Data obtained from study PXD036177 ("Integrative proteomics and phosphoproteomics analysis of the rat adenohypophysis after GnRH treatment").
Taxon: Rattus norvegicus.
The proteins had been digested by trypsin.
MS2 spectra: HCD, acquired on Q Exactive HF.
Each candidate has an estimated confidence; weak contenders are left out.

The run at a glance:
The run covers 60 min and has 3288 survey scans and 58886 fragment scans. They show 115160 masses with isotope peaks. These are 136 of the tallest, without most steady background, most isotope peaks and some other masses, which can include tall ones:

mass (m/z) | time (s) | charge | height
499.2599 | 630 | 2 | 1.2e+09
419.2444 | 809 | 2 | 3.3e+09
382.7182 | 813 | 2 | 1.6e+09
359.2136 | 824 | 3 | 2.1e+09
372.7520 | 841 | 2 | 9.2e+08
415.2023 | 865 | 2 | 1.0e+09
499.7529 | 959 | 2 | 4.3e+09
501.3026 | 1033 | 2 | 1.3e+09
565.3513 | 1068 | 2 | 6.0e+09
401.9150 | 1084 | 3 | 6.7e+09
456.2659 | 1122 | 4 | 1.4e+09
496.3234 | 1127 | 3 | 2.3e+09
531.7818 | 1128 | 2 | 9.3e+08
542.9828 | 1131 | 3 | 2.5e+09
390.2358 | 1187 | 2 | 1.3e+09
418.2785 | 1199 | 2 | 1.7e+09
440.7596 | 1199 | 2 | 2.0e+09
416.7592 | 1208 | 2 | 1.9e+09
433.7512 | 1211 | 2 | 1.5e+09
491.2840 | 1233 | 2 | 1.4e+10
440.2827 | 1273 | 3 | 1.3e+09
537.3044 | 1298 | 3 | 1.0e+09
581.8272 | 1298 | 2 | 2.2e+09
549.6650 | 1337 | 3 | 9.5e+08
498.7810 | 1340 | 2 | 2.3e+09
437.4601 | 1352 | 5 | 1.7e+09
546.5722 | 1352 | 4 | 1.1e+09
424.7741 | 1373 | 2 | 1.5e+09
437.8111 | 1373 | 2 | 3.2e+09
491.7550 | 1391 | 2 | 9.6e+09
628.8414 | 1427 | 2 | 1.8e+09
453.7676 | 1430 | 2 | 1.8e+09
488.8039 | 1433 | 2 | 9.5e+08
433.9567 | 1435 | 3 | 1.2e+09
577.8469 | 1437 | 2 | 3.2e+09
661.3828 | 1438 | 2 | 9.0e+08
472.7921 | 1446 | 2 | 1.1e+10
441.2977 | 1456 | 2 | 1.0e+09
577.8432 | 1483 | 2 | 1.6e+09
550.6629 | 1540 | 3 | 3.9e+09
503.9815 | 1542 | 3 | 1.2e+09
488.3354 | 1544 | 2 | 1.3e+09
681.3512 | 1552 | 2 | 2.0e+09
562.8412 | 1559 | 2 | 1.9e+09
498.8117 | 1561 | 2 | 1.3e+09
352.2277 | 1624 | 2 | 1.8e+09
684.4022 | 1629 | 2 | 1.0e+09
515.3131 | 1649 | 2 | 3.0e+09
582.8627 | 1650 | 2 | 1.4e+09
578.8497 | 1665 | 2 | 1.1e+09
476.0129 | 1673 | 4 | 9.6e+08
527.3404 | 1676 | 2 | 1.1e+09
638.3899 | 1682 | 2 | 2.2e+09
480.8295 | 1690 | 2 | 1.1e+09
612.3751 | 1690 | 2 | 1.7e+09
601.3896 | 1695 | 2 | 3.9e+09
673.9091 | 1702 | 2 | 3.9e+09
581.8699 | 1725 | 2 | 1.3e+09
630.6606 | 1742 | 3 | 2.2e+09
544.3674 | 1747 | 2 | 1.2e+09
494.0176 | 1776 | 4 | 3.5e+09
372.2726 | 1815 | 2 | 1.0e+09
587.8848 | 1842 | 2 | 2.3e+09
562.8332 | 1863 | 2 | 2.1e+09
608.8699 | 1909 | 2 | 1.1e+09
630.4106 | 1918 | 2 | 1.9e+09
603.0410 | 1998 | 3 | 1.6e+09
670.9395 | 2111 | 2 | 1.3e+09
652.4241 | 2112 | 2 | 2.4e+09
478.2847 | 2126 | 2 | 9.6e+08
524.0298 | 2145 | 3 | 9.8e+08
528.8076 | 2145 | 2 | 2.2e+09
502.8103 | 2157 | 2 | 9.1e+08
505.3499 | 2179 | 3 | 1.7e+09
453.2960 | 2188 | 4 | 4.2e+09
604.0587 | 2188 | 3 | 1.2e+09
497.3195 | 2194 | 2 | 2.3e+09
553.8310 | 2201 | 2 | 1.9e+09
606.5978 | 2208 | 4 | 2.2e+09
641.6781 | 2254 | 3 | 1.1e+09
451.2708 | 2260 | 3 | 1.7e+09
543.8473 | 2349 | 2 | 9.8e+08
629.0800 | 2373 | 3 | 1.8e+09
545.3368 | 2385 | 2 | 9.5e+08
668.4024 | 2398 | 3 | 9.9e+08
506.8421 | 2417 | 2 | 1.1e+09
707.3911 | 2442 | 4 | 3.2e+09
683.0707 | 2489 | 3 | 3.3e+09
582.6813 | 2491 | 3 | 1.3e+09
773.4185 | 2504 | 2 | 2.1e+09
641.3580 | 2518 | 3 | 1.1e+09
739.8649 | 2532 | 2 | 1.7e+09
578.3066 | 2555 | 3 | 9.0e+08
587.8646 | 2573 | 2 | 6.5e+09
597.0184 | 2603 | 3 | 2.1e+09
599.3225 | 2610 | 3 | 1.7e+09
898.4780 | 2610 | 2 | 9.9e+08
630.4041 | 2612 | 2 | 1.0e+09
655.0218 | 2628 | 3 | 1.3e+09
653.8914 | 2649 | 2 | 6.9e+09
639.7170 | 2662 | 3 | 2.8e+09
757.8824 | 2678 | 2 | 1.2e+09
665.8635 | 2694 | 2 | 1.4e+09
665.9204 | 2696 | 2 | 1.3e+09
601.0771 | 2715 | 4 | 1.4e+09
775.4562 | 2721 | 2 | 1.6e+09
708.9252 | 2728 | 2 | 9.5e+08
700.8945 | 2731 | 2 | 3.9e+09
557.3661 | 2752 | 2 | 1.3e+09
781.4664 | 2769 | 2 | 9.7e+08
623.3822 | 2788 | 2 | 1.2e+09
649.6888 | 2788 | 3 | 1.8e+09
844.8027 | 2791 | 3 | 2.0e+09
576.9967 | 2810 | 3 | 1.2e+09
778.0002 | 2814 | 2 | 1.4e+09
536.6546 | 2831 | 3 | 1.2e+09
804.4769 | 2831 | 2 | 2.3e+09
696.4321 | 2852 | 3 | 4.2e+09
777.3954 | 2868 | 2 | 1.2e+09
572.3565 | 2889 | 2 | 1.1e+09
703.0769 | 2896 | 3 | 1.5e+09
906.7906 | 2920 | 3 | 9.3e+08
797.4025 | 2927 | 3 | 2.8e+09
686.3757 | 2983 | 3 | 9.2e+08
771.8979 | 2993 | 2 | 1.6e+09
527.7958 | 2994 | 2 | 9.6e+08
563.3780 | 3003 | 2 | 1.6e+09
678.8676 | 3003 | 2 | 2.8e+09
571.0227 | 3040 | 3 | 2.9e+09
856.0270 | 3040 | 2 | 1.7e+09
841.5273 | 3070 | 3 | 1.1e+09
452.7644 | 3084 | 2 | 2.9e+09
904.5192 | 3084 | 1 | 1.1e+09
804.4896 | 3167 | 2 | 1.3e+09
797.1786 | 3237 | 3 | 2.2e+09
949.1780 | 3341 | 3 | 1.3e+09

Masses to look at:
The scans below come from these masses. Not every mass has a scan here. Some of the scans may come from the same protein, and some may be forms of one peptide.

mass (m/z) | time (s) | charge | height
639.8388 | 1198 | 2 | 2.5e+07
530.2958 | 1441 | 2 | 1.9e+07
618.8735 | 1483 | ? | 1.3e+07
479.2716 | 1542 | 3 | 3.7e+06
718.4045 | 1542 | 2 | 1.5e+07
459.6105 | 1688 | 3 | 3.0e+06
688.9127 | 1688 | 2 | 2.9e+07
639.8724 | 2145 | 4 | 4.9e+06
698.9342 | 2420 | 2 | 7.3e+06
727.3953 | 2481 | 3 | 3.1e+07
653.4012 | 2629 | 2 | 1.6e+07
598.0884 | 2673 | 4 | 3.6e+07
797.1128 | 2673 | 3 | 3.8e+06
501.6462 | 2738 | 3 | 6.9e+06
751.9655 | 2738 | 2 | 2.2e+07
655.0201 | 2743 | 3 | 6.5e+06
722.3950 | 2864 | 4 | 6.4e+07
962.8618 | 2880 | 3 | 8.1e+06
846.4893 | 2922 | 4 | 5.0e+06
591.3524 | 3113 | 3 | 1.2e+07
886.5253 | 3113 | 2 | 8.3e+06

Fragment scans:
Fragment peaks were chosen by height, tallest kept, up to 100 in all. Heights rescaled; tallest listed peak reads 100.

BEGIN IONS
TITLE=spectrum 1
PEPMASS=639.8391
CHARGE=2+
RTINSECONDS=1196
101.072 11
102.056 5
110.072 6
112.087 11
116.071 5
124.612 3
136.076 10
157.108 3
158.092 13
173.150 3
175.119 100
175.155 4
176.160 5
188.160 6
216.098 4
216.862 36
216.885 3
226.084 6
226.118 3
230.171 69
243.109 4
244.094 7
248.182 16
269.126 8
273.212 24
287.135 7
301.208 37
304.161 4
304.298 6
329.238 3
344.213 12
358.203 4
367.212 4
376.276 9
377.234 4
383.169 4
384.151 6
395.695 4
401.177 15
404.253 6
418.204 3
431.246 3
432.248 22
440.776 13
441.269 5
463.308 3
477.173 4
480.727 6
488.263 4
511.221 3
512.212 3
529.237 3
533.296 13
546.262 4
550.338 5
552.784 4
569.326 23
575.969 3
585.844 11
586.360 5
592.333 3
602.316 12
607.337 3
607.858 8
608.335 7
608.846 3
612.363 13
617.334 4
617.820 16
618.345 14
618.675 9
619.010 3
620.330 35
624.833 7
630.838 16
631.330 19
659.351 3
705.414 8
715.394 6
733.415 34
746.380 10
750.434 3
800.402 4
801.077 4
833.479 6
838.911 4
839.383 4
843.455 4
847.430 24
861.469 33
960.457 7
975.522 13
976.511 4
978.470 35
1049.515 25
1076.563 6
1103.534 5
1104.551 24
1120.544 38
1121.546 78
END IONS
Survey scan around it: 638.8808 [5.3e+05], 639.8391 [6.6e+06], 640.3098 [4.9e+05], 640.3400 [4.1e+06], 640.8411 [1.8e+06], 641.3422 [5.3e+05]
Peak identities:
  175.12 y1 +R
  304.16 y2 +E
  418.20 y3 +N
  546.26 y4 +Q
  659.35 y5 +L
  746.38 y6 +S
  847.43 y7 +T
  978.47 y8 +M
  301.21 b1 +[TMT6plex]-A
  432.25 b2 +M
  533.30 b3 +T
  620.33 b4 +S
  733.42 b5 +L
  861.47 b6 +Q
  975.52 b7 +N
  1104.55 b8 +E
  157.11 y1-H2O
  158.09 y1-NH3
  287.14 y2-NH3
  401.18 y3-NH3
  529.24 y4-NH3
  960.46 y8-H2O
  480.73 y8-H2O^2+
  602.32 b4-H2O
  715.39 b5-H2O
  843.46 b6-H2O
  273.21 a1
  404.25 a2
  592.33 a4
  705.41 a5
  833.48 a6
  1076.56 a8
  630.84 precursor-H2O^2+
  631.33 precursor-NH3^2+
  216.10 internal NE-CO
  226.08 internal NE-H2O
  243.11 internal QN
  244.09 internal NE
  101.07 imm Q
  102.06 imm E
  112.09 imm R-NH3
  230.17 tag ion
Leading candidate: [TMT6plex]-AMTSLQNER (99%)
Source protein: Golgin B1 (Golgb1, G3V6A8)

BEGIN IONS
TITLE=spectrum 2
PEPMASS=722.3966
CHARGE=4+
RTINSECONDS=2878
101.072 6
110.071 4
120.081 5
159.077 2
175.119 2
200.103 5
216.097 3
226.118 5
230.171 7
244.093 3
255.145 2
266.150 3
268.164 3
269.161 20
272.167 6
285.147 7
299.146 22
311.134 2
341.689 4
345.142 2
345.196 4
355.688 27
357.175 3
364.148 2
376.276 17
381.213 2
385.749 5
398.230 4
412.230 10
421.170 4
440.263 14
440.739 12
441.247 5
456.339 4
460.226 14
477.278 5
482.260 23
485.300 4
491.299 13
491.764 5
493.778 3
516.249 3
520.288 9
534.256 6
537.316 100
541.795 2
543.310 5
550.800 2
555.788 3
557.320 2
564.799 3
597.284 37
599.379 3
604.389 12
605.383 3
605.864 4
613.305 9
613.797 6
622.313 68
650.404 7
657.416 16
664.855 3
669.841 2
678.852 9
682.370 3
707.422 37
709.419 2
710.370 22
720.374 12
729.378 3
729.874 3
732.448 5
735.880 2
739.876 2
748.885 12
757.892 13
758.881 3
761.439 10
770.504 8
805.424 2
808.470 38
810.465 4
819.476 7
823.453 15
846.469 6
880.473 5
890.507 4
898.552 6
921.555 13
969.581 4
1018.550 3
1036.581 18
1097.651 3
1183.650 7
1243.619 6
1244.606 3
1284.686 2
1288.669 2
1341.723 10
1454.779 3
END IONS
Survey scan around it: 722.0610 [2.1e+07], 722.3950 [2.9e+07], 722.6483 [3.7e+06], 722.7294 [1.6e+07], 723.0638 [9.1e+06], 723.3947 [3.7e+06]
Peak identities:
  376.28 y1 +K[TMT6plex]
  491.30 y2 +D
  604.39 y3 +L
  732.45 y4 +Q
  819.48 y5 +S
  890.51 y6 +A
  456.34 b2 +[TMT6plex]-LI
  657.42 b4 +SN
  770.50 b5 +L
  898.55 b6 +Q
  969.58 b7 +A
  1097.65 b8 +Q
  101.07 imm Q
  230.17 tag ion
Leading candidate: [TMT6plex]-LISNLQAQLDQAQSEQASQLDK[TMT6plex] (90%)
Source protein: Golgin B1 (Golgb1, G3V6A8)

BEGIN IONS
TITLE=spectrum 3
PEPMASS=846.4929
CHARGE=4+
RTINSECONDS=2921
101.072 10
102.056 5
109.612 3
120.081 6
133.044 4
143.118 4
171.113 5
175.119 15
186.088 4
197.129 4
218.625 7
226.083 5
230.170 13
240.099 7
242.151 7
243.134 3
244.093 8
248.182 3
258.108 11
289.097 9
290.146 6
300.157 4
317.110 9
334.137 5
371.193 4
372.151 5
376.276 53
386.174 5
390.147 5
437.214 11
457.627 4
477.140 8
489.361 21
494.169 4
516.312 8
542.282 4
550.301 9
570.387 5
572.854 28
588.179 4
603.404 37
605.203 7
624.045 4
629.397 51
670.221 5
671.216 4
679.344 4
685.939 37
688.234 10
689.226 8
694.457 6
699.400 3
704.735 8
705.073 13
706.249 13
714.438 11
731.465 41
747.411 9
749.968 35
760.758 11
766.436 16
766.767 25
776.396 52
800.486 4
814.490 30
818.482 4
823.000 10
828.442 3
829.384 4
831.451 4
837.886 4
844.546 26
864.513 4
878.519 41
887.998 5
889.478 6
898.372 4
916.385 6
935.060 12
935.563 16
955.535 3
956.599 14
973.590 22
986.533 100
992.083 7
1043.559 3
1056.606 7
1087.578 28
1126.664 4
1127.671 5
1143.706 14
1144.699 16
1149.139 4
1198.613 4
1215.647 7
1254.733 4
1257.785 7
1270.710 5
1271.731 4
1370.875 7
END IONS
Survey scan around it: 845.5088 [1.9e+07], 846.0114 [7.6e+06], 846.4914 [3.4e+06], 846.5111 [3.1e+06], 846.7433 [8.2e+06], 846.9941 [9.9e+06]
Peak identities:
  376.28 y1 +K[TMT6plex]
  489.36 y2 +L
  603.40 y3 +N
  731.47 y4 +Q
  844.55 y5 +I
  973.59 y6 +E
  1143.71 y8 +GL
  516.31 b5^2+
  1144.70 b6 +L
  572.85 b6^2+
  1257.79 b7 +L
  629.40 b7^2+
  1370.88 b8 +L
  685.94 b8^2+
  749.97 b9^2+ +Q
  814.49 b10^2+ +E
  878.52 b11^2+ +Q
  935.06 b12^2+ +I
  992.08 b13^2+ +N
  1056.61 b14^2+ +E
  1149.14 b16^2+ +QG
  714.44 y4-NH3
  1126.66 y8-NH3
  1254.73 y9-NH3
  1127.67 b6-NH3
  143.12 internal GL-CO
  171.11 internal GL
  186.09 internal QG
  226.08 internal NE-H2O
  240.10 internal QE-H2O
  242.15 internal LQ
  243.13 internal LE
  244.09 internal NE
  258.11 internal QE
  300.16 internal GLE
  371.19 internal LQE
  372.15 internal NEQ
  101.07 imm Q
  102.06 imm E
  230.17 tag ion
  935.56 b12^2+ M+1
Leading candidate: [TMT6plex]-K[TMT6plex]SEEVLLLQEQINEQGLEIQNLK[TMT6plex] (99%)
Source protein: Golgin B1 (Golgb1, G3V6A8)

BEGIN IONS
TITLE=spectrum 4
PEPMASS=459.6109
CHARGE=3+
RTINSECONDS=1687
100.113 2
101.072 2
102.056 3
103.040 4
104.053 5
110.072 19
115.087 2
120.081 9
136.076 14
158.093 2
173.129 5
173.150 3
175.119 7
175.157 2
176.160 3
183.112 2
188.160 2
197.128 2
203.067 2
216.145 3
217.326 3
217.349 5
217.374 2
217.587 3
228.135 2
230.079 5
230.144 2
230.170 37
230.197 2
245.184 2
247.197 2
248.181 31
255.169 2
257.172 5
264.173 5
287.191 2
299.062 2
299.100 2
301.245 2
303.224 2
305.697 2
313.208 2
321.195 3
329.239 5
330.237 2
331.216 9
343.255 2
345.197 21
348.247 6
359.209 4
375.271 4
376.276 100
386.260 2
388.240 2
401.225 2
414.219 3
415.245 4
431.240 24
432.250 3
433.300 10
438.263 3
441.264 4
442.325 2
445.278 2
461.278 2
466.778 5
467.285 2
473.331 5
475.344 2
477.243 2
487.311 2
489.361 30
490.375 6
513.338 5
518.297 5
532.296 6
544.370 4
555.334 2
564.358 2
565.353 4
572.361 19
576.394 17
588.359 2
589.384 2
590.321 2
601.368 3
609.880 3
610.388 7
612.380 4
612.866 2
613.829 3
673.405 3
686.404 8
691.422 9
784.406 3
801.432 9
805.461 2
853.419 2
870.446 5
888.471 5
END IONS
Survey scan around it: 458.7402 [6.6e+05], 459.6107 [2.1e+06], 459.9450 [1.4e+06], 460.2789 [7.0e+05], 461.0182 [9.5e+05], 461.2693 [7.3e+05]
Peak identities:
  376.28 y1 +K[TMT6plex]
  489.36 y2 +L
  245.18 y2^2+
  576.39 y3 +S
  691.42 y4 +D
  805.46 y5 +N
  331.22 b1 +[TMT6plex]-T
  572.36 b3 +QL
  686.40 b4 +N
  801.43 b5 +D
  888.47 b6 +S
  673.41 y4-H2O
  441.26 b2-H2O
  555.33 b3-NH3
  784.41 b5-NH3
  870.45 b6-H2O
  303.22 a1
  544.37 a3
  101.07 imm Q
  230.17 tag ion
Leading candidate: [TMT6plex]-TQLNDSLK[TMT6plex] (99%)
Source protein: Golgin B1 (Golgb1, G3V6A8)

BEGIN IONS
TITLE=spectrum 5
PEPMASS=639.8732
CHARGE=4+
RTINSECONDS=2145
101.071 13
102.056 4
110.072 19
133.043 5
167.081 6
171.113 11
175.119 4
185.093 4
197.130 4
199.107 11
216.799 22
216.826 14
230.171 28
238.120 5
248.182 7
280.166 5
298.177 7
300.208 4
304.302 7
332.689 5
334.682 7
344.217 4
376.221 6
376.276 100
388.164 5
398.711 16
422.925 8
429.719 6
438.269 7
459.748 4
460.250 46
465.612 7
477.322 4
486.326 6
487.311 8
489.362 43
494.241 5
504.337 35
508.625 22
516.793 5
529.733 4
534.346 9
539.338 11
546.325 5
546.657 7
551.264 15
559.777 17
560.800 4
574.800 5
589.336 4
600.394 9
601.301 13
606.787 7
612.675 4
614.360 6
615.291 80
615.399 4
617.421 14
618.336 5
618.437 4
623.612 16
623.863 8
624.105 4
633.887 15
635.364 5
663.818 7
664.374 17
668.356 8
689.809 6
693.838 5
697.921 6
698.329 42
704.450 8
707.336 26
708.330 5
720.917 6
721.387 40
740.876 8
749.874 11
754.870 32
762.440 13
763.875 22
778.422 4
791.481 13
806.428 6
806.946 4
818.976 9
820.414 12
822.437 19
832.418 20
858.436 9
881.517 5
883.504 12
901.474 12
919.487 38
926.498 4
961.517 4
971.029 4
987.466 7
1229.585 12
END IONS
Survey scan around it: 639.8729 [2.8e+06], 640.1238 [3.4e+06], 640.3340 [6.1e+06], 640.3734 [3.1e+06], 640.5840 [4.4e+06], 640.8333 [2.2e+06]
Peak identities:
  376.28 y1 +K[TMT6plex]
  489.36 y2 +L
  617.42 y3 +Q
  704.45 y4 +S
  791.48 y5 +S
  438.27 b2 +[TMT6plex]-AH
  668.36 b4 +TE
  334.68 b4^2+
  398.71 b5^2+ +Q
  633.89 b7^2+ +LK[TMT6plex]
  422.93 b7^3+
  697.92 b8^2+ +Q
  465.61 b8^3+
  762.44 b9^2+ +E
  508.63 b9^3+
  818.98 b10^2+ +L
  546.33 b10^3+
  883.50 b11^2+ +E
  589.34 b11^3+
  618.34 b12^3+ +S
  600.39 y3-NH3
  344.22 y4-NH3^2+
  961.52 b13-H2O^2+
  635.36 precursor-H2O^4+
  101.07 imm Q
  102.06 imm E
  110.07 imm H
  230.17 tag ion
  546.66 b10^3+ M+1
Leading candidate: [TMT6plex]-AHTEQLK[TMT6plex]QELESSQLK[TMT6plex] (99%)
Source protein: Golgin B1 (Golgb1, G3V6A8)
Probably co-isolated: [TMT6plex]-GDFTAHENQPSLLPTGC[Carbamidomethyl]QK[TMT6plex], 4+, precursor 640.33. Ions: y2 504.34, y4 721.39, y5 822.44, b6 858.44, y6 919.49, b9 1229.59

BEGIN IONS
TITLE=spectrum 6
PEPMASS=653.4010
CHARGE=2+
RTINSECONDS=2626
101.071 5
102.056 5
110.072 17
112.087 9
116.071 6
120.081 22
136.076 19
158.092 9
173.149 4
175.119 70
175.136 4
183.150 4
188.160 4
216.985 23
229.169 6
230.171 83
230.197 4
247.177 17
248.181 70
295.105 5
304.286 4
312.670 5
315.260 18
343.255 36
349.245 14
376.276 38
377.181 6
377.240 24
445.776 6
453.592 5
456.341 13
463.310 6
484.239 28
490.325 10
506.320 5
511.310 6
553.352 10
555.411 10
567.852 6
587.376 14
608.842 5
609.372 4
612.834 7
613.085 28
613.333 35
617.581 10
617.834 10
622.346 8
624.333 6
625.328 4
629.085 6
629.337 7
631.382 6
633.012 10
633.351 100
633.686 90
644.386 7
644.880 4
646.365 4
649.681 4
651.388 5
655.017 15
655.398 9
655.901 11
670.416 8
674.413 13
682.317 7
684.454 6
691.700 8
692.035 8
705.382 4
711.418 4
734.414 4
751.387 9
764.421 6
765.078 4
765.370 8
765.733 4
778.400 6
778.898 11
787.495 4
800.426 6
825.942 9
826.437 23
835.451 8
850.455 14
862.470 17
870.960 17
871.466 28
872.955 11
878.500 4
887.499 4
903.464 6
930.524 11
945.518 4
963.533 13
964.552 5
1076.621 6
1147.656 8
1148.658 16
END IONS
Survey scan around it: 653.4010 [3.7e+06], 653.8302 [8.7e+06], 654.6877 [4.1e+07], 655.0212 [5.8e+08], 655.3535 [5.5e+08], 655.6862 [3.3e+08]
Peak identities:
  376.28 y1 +K[TMT6plex]
  622.35 y3 +MD
  751.39 y4 +E
  850.46 y5 +V
  963.53 y6 +I
  343.26 b1 +[TMT6plex]-L
  456.34 b2 +I
  555.41 b3 +V
  684.45 b4 +E
  930.52 b6 +MD
  945.52 y6-H2O
  315.26 a1
  644.39 precursor-H2O^2+
  644.88 precursor-NH3^2+
  102.06 imm E
  230.17 tag ion
Leading candidate: [TMT6plex]-LIVEMDK[TMT6plex] (90%)
Source protein: Golgin B1 (Golgb1, G3V6A8)

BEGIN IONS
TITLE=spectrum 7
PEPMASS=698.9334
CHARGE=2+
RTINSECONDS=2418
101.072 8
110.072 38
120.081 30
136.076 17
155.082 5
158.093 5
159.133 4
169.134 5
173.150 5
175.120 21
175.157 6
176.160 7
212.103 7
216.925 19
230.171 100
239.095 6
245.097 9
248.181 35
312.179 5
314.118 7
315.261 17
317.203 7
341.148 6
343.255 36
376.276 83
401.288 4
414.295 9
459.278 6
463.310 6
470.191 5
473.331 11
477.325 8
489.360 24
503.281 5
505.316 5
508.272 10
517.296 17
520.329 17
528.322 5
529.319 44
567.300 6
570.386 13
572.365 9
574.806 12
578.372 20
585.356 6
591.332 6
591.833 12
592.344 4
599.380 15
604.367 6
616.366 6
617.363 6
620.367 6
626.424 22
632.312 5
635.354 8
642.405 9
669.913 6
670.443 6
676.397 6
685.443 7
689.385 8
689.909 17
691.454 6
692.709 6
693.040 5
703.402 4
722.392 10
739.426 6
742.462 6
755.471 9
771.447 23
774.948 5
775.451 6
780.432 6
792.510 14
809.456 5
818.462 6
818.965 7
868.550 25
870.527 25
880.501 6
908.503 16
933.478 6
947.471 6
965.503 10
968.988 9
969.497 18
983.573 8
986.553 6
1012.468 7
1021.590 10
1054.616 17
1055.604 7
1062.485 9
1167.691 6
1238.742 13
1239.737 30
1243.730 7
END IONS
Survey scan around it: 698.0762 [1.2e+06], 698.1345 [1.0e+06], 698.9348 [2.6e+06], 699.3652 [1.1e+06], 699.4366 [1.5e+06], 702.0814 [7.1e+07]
Peak identities:
  376.28 y1 +K[TMT6plex]
  489.36 y2 +L
  626.42 y3 +H
  755.47 y4 +E
  868.55 y5 +L
  983.57 y6 +D
  1054.62 y7 +A
  343.26 b1 +[TMT6plex]-I
  414.30 b2 +A
  529.32 b3 +D
  642.41 b4 +L
  771.45 b5 +E
  908.50 b6 +H
  1021.59 b7 +L
  315.26 a1
  110.07 imm H
  230.17 tag ion
Leading candidate: [TMT6plex]-IADLEHLK[TMT6plex] (99%)
Source protein: Golgin B1 (Golgb1, G3V6A8)
Probably co-isolated: [TMT6plex]-SWISEDDFC[Carbamidomethyl]RPPK[TMT6plex], 3+, precursor 699.03. Ions: y2 473.33, b2 503.28, y3 570.39, b3 616.37, b4 703.40, b6 947.47

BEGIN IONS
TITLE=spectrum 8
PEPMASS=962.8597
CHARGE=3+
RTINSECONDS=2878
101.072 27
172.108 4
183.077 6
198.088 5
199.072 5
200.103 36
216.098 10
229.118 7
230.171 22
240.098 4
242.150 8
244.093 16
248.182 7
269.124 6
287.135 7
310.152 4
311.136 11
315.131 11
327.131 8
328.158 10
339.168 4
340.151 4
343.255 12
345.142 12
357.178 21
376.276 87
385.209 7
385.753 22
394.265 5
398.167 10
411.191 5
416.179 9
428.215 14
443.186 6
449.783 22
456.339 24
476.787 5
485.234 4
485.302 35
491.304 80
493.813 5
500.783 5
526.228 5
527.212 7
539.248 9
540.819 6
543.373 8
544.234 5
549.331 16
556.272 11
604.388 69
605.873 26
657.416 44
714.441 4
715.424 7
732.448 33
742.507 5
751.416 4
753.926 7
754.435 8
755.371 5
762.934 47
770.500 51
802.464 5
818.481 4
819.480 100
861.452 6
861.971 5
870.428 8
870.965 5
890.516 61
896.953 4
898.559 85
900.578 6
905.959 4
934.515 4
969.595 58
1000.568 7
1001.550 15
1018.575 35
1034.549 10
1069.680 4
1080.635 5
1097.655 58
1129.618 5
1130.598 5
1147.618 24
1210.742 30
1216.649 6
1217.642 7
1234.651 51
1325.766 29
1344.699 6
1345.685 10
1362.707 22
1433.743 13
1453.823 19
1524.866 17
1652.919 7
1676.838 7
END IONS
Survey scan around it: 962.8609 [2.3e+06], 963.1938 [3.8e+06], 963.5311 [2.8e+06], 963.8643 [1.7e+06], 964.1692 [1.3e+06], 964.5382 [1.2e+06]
Same neutral mass as scan 2, at another charge and at about the same time. Recurring here: scan 2's b7, b8, y1, y2, y3, y4, y5 and y6.
Peak identities:
  376.28 y1 +K[TMT6plex]
  491.30 y2 +D
  604.39 y3 +L
  732.45 y4 +Q
  819.48 y5 +S
  890.52 y6 +A
  1018.58 y7 +Q
  1147.62 y8 +E
  1234.65 y9 +S
  1362.71 y10 +Q
  1433.74 y11 +A
  1676.84 y13 +DQ
  343.26 b1 +[TMT6plex]-L
  456.34 b2 +I
  543.37 b3 +S
  657.42 b4 +N
  770.50 b5 +L
  898.56 b6 +Q
  969.60 b7 +A
  1097.66 b8 +Q
  1210.74 b9 +L
  1325.77 b10 +D
  1453.82 b11 +Q
  1524.87 b12 +A
  1652.92 b13 +Q
  714.44 y4-H2O
  715.42 y4-NH3
  1000.57 y7-H2O
  1001.55 y7-NH3
  500.78 y7-H2O^2+
  1129.62 y8-H2O
  1130.60 y8-NH3
  1216.65 y9-H2O
  1344.70 y10-H2O
  1345.69 y10-NH3
  1080.64 b8-NH3
  742.51 a5
  172.11 internal QA-CO
  198.09 internal QS-H2O
  200.10 internal QA
  216.10 internal QS
  229.12 internal LD
  242.15 internal LQ
  244.09 internal DQ
  269.12 internal AQS-H2O
  287.14 internal AQS
  315.13 internal DQA
  327.13 internal QSE-H2O
  345.14 internal QSE
  357.18 internal QLD
  416.18 internal AQSE
  428.22 internal AQLD
  485.23 internal QLDQ
  101.07 imm Q
  230.17 tag ion
  1217.64 y9-H2O M+1
Leading candidate: [TMT6plex]-LISNLQAQLDQAQSEQASQLDK[TMT6plex] (99%)
Source protein: Golgin B1 (Golgb1, G3V6A8)

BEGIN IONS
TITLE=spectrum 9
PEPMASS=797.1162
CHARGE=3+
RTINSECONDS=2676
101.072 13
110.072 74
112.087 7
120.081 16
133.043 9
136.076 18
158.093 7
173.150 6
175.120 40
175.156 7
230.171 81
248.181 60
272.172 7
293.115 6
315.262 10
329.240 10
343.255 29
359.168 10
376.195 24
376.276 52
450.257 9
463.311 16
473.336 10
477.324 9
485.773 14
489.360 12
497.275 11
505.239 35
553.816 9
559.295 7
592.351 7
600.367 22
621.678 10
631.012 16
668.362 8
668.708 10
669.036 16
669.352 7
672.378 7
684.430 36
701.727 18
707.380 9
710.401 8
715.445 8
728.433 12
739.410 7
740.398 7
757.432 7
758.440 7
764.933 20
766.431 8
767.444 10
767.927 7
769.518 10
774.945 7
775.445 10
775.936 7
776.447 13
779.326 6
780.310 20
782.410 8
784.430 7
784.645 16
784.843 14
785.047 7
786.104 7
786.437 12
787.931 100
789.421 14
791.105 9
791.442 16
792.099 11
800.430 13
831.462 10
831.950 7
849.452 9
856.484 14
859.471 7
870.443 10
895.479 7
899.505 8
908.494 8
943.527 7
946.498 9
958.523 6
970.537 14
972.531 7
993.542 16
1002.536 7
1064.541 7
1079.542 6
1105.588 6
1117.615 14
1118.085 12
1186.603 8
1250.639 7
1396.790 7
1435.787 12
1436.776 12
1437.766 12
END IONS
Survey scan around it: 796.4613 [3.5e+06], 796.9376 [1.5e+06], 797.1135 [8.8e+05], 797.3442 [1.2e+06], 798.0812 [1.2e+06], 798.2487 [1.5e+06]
Peak identities:
  376.28 y1 +K[TMT6plex]
  463.31 y2 +S
  600.37 y3 +H
  728.43 y4 +Q
  856.48 y5 +Q
  993.54 y6 +H
  497.28 y6^2+
  553.82 y7^2+ +L
  710.40 y10^2+ +IAE
  859.47 y13^2+ +QVA
  559.30 b3 +[TMT6plex]-EEA
  672.38 b4 +I
  800.43 b5 +Q
  899.51 b6 +V
  970.54 b7 +A
  1396.79 b11
  831.46 b13^2+ +HQ
  895.48 b14^2+ +Q
  786.44 y12-H2O^2+
  791.11 precursor-H2O^3+
  791.44 precursor-NH3^3+
  101.07 imm Q
  110.07 imm H
  230.17 tag ion
Leading candidate: [TMT6plex]-EEAIQVAIAELHQQHSK[TMT6plex] (99%)
Source protein: Golgin B1 (Golgb1, G3V6A8)

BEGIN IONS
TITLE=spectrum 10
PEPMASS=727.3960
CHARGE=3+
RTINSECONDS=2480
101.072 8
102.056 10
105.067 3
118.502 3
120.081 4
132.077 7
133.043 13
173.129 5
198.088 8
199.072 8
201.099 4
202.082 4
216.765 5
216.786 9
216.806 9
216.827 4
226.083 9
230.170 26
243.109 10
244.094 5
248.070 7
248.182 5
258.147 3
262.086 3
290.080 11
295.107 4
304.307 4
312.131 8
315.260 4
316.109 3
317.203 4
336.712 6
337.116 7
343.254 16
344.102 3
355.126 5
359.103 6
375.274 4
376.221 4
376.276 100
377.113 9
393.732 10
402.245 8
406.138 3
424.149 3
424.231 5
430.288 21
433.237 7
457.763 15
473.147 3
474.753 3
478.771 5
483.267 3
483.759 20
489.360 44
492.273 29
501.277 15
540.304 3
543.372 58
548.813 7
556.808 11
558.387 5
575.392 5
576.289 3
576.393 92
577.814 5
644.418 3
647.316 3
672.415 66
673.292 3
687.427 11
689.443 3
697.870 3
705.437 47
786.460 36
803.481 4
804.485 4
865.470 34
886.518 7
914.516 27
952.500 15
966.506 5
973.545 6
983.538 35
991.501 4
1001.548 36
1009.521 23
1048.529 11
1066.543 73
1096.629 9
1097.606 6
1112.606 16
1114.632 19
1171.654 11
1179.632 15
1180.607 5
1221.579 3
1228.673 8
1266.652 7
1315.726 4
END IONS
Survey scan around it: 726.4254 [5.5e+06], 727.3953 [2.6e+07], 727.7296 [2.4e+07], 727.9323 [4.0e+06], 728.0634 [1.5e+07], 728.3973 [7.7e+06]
Peak identities:
  376.28 y1 +K[TMT6plex]
  489.36 y2 +L
  576.39 y3 +S
  705.44 y4 +E
  865.47 y5 +C[Carbamidomethyl]
  433.24 y5^2+
  952.50 y6 +S
  1009.52 y7 +G
  1066.54 y8 +G
  1179.63 y9 +L
  1266.65 y10 +S
  317.20 b1 +[TMT6plex]-S
  430.29 b2 +L
  543.37 b3 +L
  672.42 b4 +E
  786.46 b5 +N
  914.52 b6 +Q
  1001.55 b7 +S
  1114.63 b8 +L
  1171.65 b9 +G
  1228.67 b10 +G
  558.39 y3-H2O
  687.43 y4-H2O
  424.23 y5-H2O^2+
  1048.53 y8-H2O
  983.54 b7-H2O
  1096.63 b8-H2O
  1097.61 b8-NH3
  644.42 a4
  886.52 a6
  202.08 internal GGS
  226.08 internal EN-H2O
  243.11 internal NQ
  244.09 internal EN
  248.07 internal SC[Carbamidomethyl]
  258.15 internal SLG
  262.09 internal C[Carbamidomethyl]E-CO
  290.08 internal C[Carbamidomethyl]E
  359.10 internal SC[Carbamidomethyl]E-H2O
  377.11 internal SC[Carbamidomethyl]E
  101.07 imm Q
  102.06 imm E
  133.04 imm C(cam)
  230.17 tag ion
Leading candidate: [TMT6plex]-SLLENQSLGGSC[Carbamidomethyl]ESLK[TMT6plex] (99%)
Source protein: Golgin B1 (Golgb1, G3V6A8)

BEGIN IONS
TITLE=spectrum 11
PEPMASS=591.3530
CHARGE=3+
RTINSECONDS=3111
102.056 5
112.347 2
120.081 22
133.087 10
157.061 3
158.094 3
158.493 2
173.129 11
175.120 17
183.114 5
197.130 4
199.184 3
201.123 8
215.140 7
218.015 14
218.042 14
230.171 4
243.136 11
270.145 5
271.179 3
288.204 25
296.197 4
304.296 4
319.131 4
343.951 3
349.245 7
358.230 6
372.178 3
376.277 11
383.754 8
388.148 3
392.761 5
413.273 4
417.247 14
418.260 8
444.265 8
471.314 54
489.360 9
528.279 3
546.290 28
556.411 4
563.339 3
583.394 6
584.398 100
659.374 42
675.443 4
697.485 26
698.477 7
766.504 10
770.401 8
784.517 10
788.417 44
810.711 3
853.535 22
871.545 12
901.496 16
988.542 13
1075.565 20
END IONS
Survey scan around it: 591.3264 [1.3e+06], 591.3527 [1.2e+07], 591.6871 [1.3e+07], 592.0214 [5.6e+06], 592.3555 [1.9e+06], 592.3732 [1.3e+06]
Peak identities:
  175.12 y1 +R
  288.20 y2 +L
  417.25 y3 +E
  546.29 y4 +E
  659.37 y5 +L
  788.42 y6 +E
  901.50 y7 +L
  988.54 y8 +S
  1075.57 y9 +S
  358.23 b2 +[TMT6plex]-GA
  471.31 b3 +L
  584.40 b4 +L
  697.49 b5 +L
  784.52 b6 +S
  871.55 b7 +S
  158.09 y1-NH3
  271.18 y2-NH3
  528.28 y4-H2O
  770.40 y6-H2O
  766.50 b6-H2O
  853.54 b7-H2O
  173.13 internal LS-CO
  183.11 internal LS-H2O
  201.12 internal LS
  215.14 internal LE-CO
  243.14 internal LE
  372.18 internal ELE
  102.06 imm E
  230.17 tag ion
Leading candidate: [TMT6plex]-GALLLSSLELEELR (99%)
Source protein: Golgin B1 (Golgb1, G3V6A8)

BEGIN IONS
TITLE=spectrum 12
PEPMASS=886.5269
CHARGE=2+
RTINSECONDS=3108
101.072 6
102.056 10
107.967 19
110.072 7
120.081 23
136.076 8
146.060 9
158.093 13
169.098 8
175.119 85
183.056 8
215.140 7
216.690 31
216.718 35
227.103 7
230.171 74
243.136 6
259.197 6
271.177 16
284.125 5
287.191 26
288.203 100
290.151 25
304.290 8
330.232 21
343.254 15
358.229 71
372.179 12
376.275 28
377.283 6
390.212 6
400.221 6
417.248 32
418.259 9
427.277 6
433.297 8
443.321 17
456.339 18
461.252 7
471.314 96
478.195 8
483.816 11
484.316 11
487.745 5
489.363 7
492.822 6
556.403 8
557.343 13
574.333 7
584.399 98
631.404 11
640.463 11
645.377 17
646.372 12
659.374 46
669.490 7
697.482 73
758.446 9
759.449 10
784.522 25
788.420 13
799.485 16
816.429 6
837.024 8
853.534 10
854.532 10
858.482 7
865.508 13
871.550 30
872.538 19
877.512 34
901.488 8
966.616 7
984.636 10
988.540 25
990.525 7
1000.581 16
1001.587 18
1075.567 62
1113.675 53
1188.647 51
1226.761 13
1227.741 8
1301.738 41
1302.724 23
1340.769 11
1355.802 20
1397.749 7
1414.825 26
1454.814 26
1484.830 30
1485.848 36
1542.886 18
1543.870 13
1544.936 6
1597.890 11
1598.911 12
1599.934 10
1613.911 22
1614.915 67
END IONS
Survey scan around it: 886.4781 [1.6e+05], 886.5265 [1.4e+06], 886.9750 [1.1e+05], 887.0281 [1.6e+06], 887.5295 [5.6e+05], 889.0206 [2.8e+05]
Same neutral mass as scan 11, at another charge and at about the same time. The peaks in common include scan 11's y1, y2, y3, y5, y6, y7, y8 and y9.
Peak identities:
  175.12 y1 +R
  288.20 y2 +L
  417.25 y3 +E
  659.37 y5 +LE
  788.42 y6 +E
  901.49 y7 +L
  988.54 y8 +S
  1075.57 y9 +S
  1188.65 y10 +L
  1301.74 y11 +L
  1414.83 y12 +L
  1485.85 y13 +A
  287.19 b1 +[TMT6plex]-G
  358.23 b2 +A
  471.31 b3 +L
  584.40 b4 +L
  697.48 b5 +L
  784.52 b6 +S
  871.55 b7 +S
  984.64 b8 +L
  1113.68 b9 +E
  1226.76 b10 +L
  1355.80 b11 +E
  1484.83 b12 +E
  158.09 y1-NH3
  271.18 y2-NH3
  400.22 y3-NH3
  853.53 b7-H2O
  966.62 b8-H2O
  259.20 a1
  330.23 a2
  443.32 a3
  556.40 a4
  669.49 a5
  877.51 precursor-H2O^2+
  215.14 internal LE-CO
  243.14 internal LE
  372.18 internal ELE
  102.06 imm E
  230.17 tag ion
  854.53 b7-H2O M+1
Leading candidate: [TMT6plex]-GALLLSSLELEELR (99%)
Source protein: Golgin B1 (Golgb1, G3V6A8)

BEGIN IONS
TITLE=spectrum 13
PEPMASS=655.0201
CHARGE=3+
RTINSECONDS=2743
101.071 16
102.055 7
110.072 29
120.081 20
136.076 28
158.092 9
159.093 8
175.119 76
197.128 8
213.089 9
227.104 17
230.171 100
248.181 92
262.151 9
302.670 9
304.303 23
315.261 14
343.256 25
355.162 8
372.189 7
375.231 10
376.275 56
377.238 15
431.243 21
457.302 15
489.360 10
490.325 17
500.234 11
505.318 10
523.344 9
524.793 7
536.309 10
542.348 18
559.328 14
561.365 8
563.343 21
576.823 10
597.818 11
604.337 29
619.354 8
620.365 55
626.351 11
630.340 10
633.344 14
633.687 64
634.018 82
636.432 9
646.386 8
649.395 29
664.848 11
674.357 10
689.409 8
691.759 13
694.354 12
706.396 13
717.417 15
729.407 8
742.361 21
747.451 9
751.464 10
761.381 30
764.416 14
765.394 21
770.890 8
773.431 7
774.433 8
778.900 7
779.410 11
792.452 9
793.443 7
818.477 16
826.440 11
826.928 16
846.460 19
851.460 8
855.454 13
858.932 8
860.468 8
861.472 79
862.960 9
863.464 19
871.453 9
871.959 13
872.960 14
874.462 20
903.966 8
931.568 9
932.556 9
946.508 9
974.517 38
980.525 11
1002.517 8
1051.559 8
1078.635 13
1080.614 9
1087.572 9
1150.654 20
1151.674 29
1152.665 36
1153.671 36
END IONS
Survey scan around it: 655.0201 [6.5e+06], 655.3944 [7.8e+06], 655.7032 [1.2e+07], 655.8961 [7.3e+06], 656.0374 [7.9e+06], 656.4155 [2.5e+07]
Peak identities:
  175.12 y1 +R
  262.15 y2 +S
  375.23 y3 +L
  761.38 y6 +QEE
  874.46 y7 +I
  1002.52 y8 +Q
  343.26 b1 +[TMT6plex]-I
  457.30 b2 +N
  604.34 b3 +M[Oxidation]
  717.42 b4 +L
  1087.57 b7 +NQQ
  158.09 y1-NH3
  372.19 y6-H2O^2+
  315.26 a1
  101.07 imm Q
  102.06 imm E
  230.17 tag ion
Leading candidate: [TMT6plex]-INM[Oxidation]LNQQIQEELSR at M+2 (90%)
Source protein: Golgin B1 (Golgb1, G3V6A8)

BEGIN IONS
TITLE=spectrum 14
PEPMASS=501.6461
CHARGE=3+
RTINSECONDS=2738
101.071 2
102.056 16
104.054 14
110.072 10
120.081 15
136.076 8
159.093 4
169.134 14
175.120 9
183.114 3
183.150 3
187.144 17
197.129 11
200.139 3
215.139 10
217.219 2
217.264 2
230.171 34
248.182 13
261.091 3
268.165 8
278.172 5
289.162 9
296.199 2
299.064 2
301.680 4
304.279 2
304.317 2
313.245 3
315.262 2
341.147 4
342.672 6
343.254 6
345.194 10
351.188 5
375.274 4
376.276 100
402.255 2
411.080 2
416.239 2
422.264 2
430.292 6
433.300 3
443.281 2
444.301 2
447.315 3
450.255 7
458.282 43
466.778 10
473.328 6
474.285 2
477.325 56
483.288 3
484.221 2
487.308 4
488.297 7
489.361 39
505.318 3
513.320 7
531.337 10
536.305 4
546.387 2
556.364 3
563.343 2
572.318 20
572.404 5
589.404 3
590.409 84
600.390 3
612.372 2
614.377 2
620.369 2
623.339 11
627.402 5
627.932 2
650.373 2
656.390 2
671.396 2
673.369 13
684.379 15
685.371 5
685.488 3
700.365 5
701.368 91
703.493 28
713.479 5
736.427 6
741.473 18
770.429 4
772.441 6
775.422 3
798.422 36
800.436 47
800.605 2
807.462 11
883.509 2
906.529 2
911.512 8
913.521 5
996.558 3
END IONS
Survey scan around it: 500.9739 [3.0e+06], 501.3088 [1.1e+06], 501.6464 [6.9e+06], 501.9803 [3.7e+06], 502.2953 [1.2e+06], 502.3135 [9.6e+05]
Peak identities:
  376.28 y1 +K[TMT6plex]
  489.36 y2 +I
  590.41 y3 +T
  703.49 y4 +I
  345.19 b1 +[TMT6plex]-D
  458.28 b2 +L
  701.37 b4 +NE
  800.44 b5 +V
  913.52 b6 +I
  685.49 y4-H2O
  996.56 b7-H2O
  430.29 a2
  673.37 a4
  772.44 a5
  187.14 internal IT-CO
  197.13 internal IT-H2O
  215.14 internal IT
  102.06 imm E
  230.17 tag ion
Leading candidate: [TMT6plex]-DLNEVITIK[TMT6plex] (99%)
Source protein: Golgin B1 (Golgb1, G3V6A8)

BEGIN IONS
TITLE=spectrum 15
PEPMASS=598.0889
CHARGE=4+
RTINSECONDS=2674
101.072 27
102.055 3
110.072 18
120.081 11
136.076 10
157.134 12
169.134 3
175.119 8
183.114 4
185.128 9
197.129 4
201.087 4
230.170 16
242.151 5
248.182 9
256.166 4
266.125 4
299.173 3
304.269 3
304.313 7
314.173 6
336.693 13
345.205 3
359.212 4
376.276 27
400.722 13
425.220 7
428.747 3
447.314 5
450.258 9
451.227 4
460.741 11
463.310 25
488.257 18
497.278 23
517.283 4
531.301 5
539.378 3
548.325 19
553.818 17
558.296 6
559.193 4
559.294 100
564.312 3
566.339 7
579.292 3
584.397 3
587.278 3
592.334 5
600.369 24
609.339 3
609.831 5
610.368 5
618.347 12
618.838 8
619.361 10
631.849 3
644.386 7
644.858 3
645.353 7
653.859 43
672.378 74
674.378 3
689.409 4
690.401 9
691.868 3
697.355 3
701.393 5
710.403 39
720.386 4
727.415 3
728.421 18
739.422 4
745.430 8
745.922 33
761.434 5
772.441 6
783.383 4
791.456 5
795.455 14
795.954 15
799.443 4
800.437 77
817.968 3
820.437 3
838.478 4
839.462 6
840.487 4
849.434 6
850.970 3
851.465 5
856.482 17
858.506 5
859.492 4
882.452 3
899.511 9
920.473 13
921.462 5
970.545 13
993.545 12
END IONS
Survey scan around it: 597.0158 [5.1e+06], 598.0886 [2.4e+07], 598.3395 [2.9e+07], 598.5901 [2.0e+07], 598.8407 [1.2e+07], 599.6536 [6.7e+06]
The same neutral mass as scan 9, at another charge and at about the same time. The peaks in common include that scan's y2, y3, y4, y5, y6, y6^2+, y7^2+ and y10^2+.
Peak identities:
  376.28 y1 +K[TMT6plex]
  463.31 y2 +S
  600.37 y3 +H
  728.42 y4 +Q
  856.48 y5 +Q
  428.75 y5^2+
  993.55 y6 +H
  497.28 y6^2+
  553.82 y7^2+ +L
  618.35 y8^2+ +E
  653.86 y9^2+ +A
  710.40 y10^2+ +I
  745.92 y11^2+ +A
  795.46 y12^2+ +V
  859.49 y13^2+ +Q
  359.21 b1 +[TMT6plex]-E
  488.26 b2 +E
  559.29 b3 +A
  672.38 b4 +I
  800.44 b5 +Q
  899.51 b6 +V
  970.55 b7 +A
  838.48 y5-H2O
  839.46 y5-NH3
  609.34 y8-H2O^2+
  609.83 y8-NH3^2+
  644.86 y9-H2O^2+
  645.35 y9-NH3^2+
  701.39 y10-H2O^2+
  850.97 y13-NH3^2+
  531.30 a3
  644.39 a4
  772.44 a5
  157.13 internal AI-CO
  185.13 internal AI
  201.09 internal EA
  242.15 internal IQ
  256.17 internal AIA
  266.13 internal HQ
  299.17 internal QVA
  314.17 internal EAI
  101.07 imm Q
  102.06 imm E
  110.07 imm H
  230.17 tag ion
  795.95 y12^2+ M+1
  851.47 y13-NH3^2+ M+1
Leading candidate: [TMT6plex]-EEAIQVAIAELHQQHSK[TMT6plex] (99%)
Source protein: Golgin B1 (Golgb1, G3V6A8)

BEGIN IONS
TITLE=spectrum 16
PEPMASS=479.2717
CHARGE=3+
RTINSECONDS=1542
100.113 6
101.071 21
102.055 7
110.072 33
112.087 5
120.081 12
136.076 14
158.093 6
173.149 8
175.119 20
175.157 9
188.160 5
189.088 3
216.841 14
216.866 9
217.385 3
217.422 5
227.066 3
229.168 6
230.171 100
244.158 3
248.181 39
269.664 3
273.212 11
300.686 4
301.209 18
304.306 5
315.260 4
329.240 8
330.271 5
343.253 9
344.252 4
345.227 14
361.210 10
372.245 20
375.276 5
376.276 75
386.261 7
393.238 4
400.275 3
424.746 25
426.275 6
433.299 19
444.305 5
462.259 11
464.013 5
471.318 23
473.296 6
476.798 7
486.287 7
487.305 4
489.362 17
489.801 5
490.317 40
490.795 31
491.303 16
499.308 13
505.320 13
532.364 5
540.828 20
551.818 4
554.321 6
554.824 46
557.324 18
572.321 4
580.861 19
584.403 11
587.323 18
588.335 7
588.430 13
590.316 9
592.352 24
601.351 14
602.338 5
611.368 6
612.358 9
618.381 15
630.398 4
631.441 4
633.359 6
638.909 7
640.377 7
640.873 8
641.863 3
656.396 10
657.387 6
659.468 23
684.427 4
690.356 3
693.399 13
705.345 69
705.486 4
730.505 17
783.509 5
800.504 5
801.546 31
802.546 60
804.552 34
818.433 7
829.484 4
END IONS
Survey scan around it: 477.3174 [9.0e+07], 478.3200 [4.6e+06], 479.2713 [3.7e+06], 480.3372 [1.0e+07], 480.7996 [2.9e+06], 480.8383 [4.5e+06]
Peak identities:
  376.28 y1 +K[TMT6plex]
  490.32 y2 +N
  618.38 y3 +Q
  361.21 b1 +[TMT6plex]-M
  462.26 b2 +T
  590.32 b3 +Q
  705.35 b4 +D
  818.43 b5 +L
  473.30 y2-NH3
  601.35 y3-NH3
  101.07 imm Q
  230.17 tag ion
Leading candidate: [TMT6plex]-MTQDLQNK[TMT6plex] (99%)
Source protein: Golgin B1 (Golgb1, G3V6A8)

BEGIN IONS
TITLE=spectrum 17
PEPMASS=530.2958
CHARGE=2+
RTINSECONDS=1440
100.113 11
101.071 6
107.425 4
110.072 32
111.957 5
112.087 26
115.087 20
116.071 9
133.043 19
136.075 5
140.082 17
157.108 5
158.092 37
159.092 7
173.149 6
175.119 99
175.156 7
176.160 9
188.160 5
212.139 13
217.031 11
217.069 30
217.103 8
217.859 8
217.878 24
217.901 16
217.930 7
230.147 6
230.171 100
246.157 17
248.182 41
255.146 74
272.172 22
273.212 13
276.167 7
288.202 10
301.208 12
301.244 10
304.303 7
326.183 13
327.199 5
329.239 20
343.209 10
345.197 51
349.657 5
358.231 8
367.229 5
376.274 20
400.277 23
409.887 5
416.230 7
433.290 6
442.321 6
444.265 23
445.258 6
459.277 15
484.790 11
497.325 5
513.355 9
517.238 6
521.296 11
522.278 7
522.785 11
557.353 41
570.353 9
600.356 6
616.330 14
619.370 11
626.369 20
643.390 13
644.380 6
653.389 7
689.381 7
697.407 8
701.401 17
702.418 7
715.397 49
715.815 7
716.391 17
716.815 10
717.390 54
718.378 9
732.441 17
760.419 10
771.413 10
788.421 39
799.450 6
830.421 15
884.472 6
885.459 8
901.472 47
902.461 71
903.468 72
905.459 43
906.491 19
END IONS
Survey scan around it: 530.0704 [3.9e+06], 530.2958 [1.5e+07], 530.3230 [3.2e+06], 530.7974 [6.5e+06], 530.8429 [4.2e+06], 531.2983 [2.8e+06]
Peak identities:
  175.12 y1 +R
  272.17 y2 +P
  343.21 y3 +A
  616.33 y5 +LC[Carbamidomethyl]
  715.40 y6 +V
  345.20 b1 +[TMT6plex]-D
  444.27 b2 +V
  557.35 b3 +L
  717.39 b4 +C[Carbamidomethyl]
  788.42 b5 +A
  885.46 b6 +P
  157.11 y1-H2O
  158.09 y1-NH3
  255.15 y2-NH3
  326.18 y3-NH3
  689.38 a4
  760.42 a5
  521.30 precursor-H2O^2+
  112.09 imm R-NH3
  133.04 imm C(cam)
  230.17 tag ion
Leading candidate: [TMT6plex]-DVLC[Carbamidomethyl]APR (99%)
Source protein: Golgin B1 (Golgb1, G3V6A8)

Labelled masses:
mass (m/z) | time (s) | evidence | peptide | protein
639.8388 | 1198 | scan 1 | [TMT6plex]-AMTSLQNER | Golgb1
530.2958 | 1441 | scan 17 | [TMT6plex]-DVLC[Carbamidomethyl]APR | Golgb1
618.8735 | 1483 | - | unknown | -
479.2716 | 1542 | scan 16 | [TMT6plex]-MTQDLQNK[TMT6plex] | Golgb1
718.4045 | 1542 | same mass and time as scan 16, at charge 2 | [TMT6plex]-MTQDLQNK[TMT6plex] | Golgb1
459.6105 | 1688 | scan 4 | [TMT6plex]-TQLNDSLK[TMT6plex] | Golgb1
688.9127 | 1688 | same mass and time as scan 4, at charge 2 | [TMT6plex]-TQLNDSLK[TMT6plex] | Golgb1
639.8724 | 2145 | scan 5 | [TMT6plex]-AHTEQLK[TMT6plex]QELESSQLK[TMT6plex] | Golgb1
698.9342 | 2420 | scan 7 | [TMT6plex]-IADLEHLK[TMT6plex] | Golgb1
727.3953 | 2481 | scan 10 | [TMT6plex]-SLLENQSLGGSC[Carbamidomethyl]ESLK[TMT6plex] | Golgb1
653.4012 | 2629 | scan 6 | [TMT6plex]-LIVEMDK[TMT6plex] | Golgb1
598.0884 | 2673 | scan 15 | [TMT6plex]-EEAIQVAIAELHQQHSK[TMT6plex] | Golgb1
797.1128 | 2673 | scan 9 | [TMT6plex]-EEAIQVAIAELHQQHSK[TMT6plex] | Golgb1
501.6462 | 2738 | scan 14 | [TMT6plex]-DLNEVITIK[TMT6plex] | Golgb1
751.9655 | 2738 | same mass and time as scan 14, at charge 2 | [TMT6plex]-DLNEVITIK[TMT6plex] | Golgb1
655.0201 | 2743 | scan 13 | [TMT6plex]-INM[Oxidation]LNQQIQEELSR at M+2 | Golgb1
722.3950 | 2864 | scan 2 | [TMT6plex]-LISNLQAQLDQAQSEQASQLDK[TMT6plex] | Golgb1
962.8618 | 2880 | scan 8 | [TMT6plex]-LISNLQAQLDQAQSEQASQLDK[TMT6plex] | Golgb1
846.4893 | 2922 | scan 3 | [TMT6plex]-K[TMT6plex]SEEVLLLQEQINEQGLEIQNLK[TMT6plex] | Golgb1
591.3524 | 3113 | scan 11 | [TMT6plex]-GALLLSSLELEELR | Golgb1
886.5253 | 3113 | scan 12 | [TMT6plex]-GALLLSSLELEELR | Golgb1

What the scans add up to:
- Scans 1, 2, 3, 4, 5, 6, 7, 8, 9, 10, 11, 12, 13, 14, 15, 16 and 17: 14 peptides of Golgin B1 (Golgb1, G3V6A8). These scans cover residues 157-178, 484-497, 613-619, 1087-1094, 1313-1335, 1343-1366, 1529-1551, 1871-1884, 2369-2385, 2516-2524, 2805-2813 and 3000-3007 of its 3228 residues.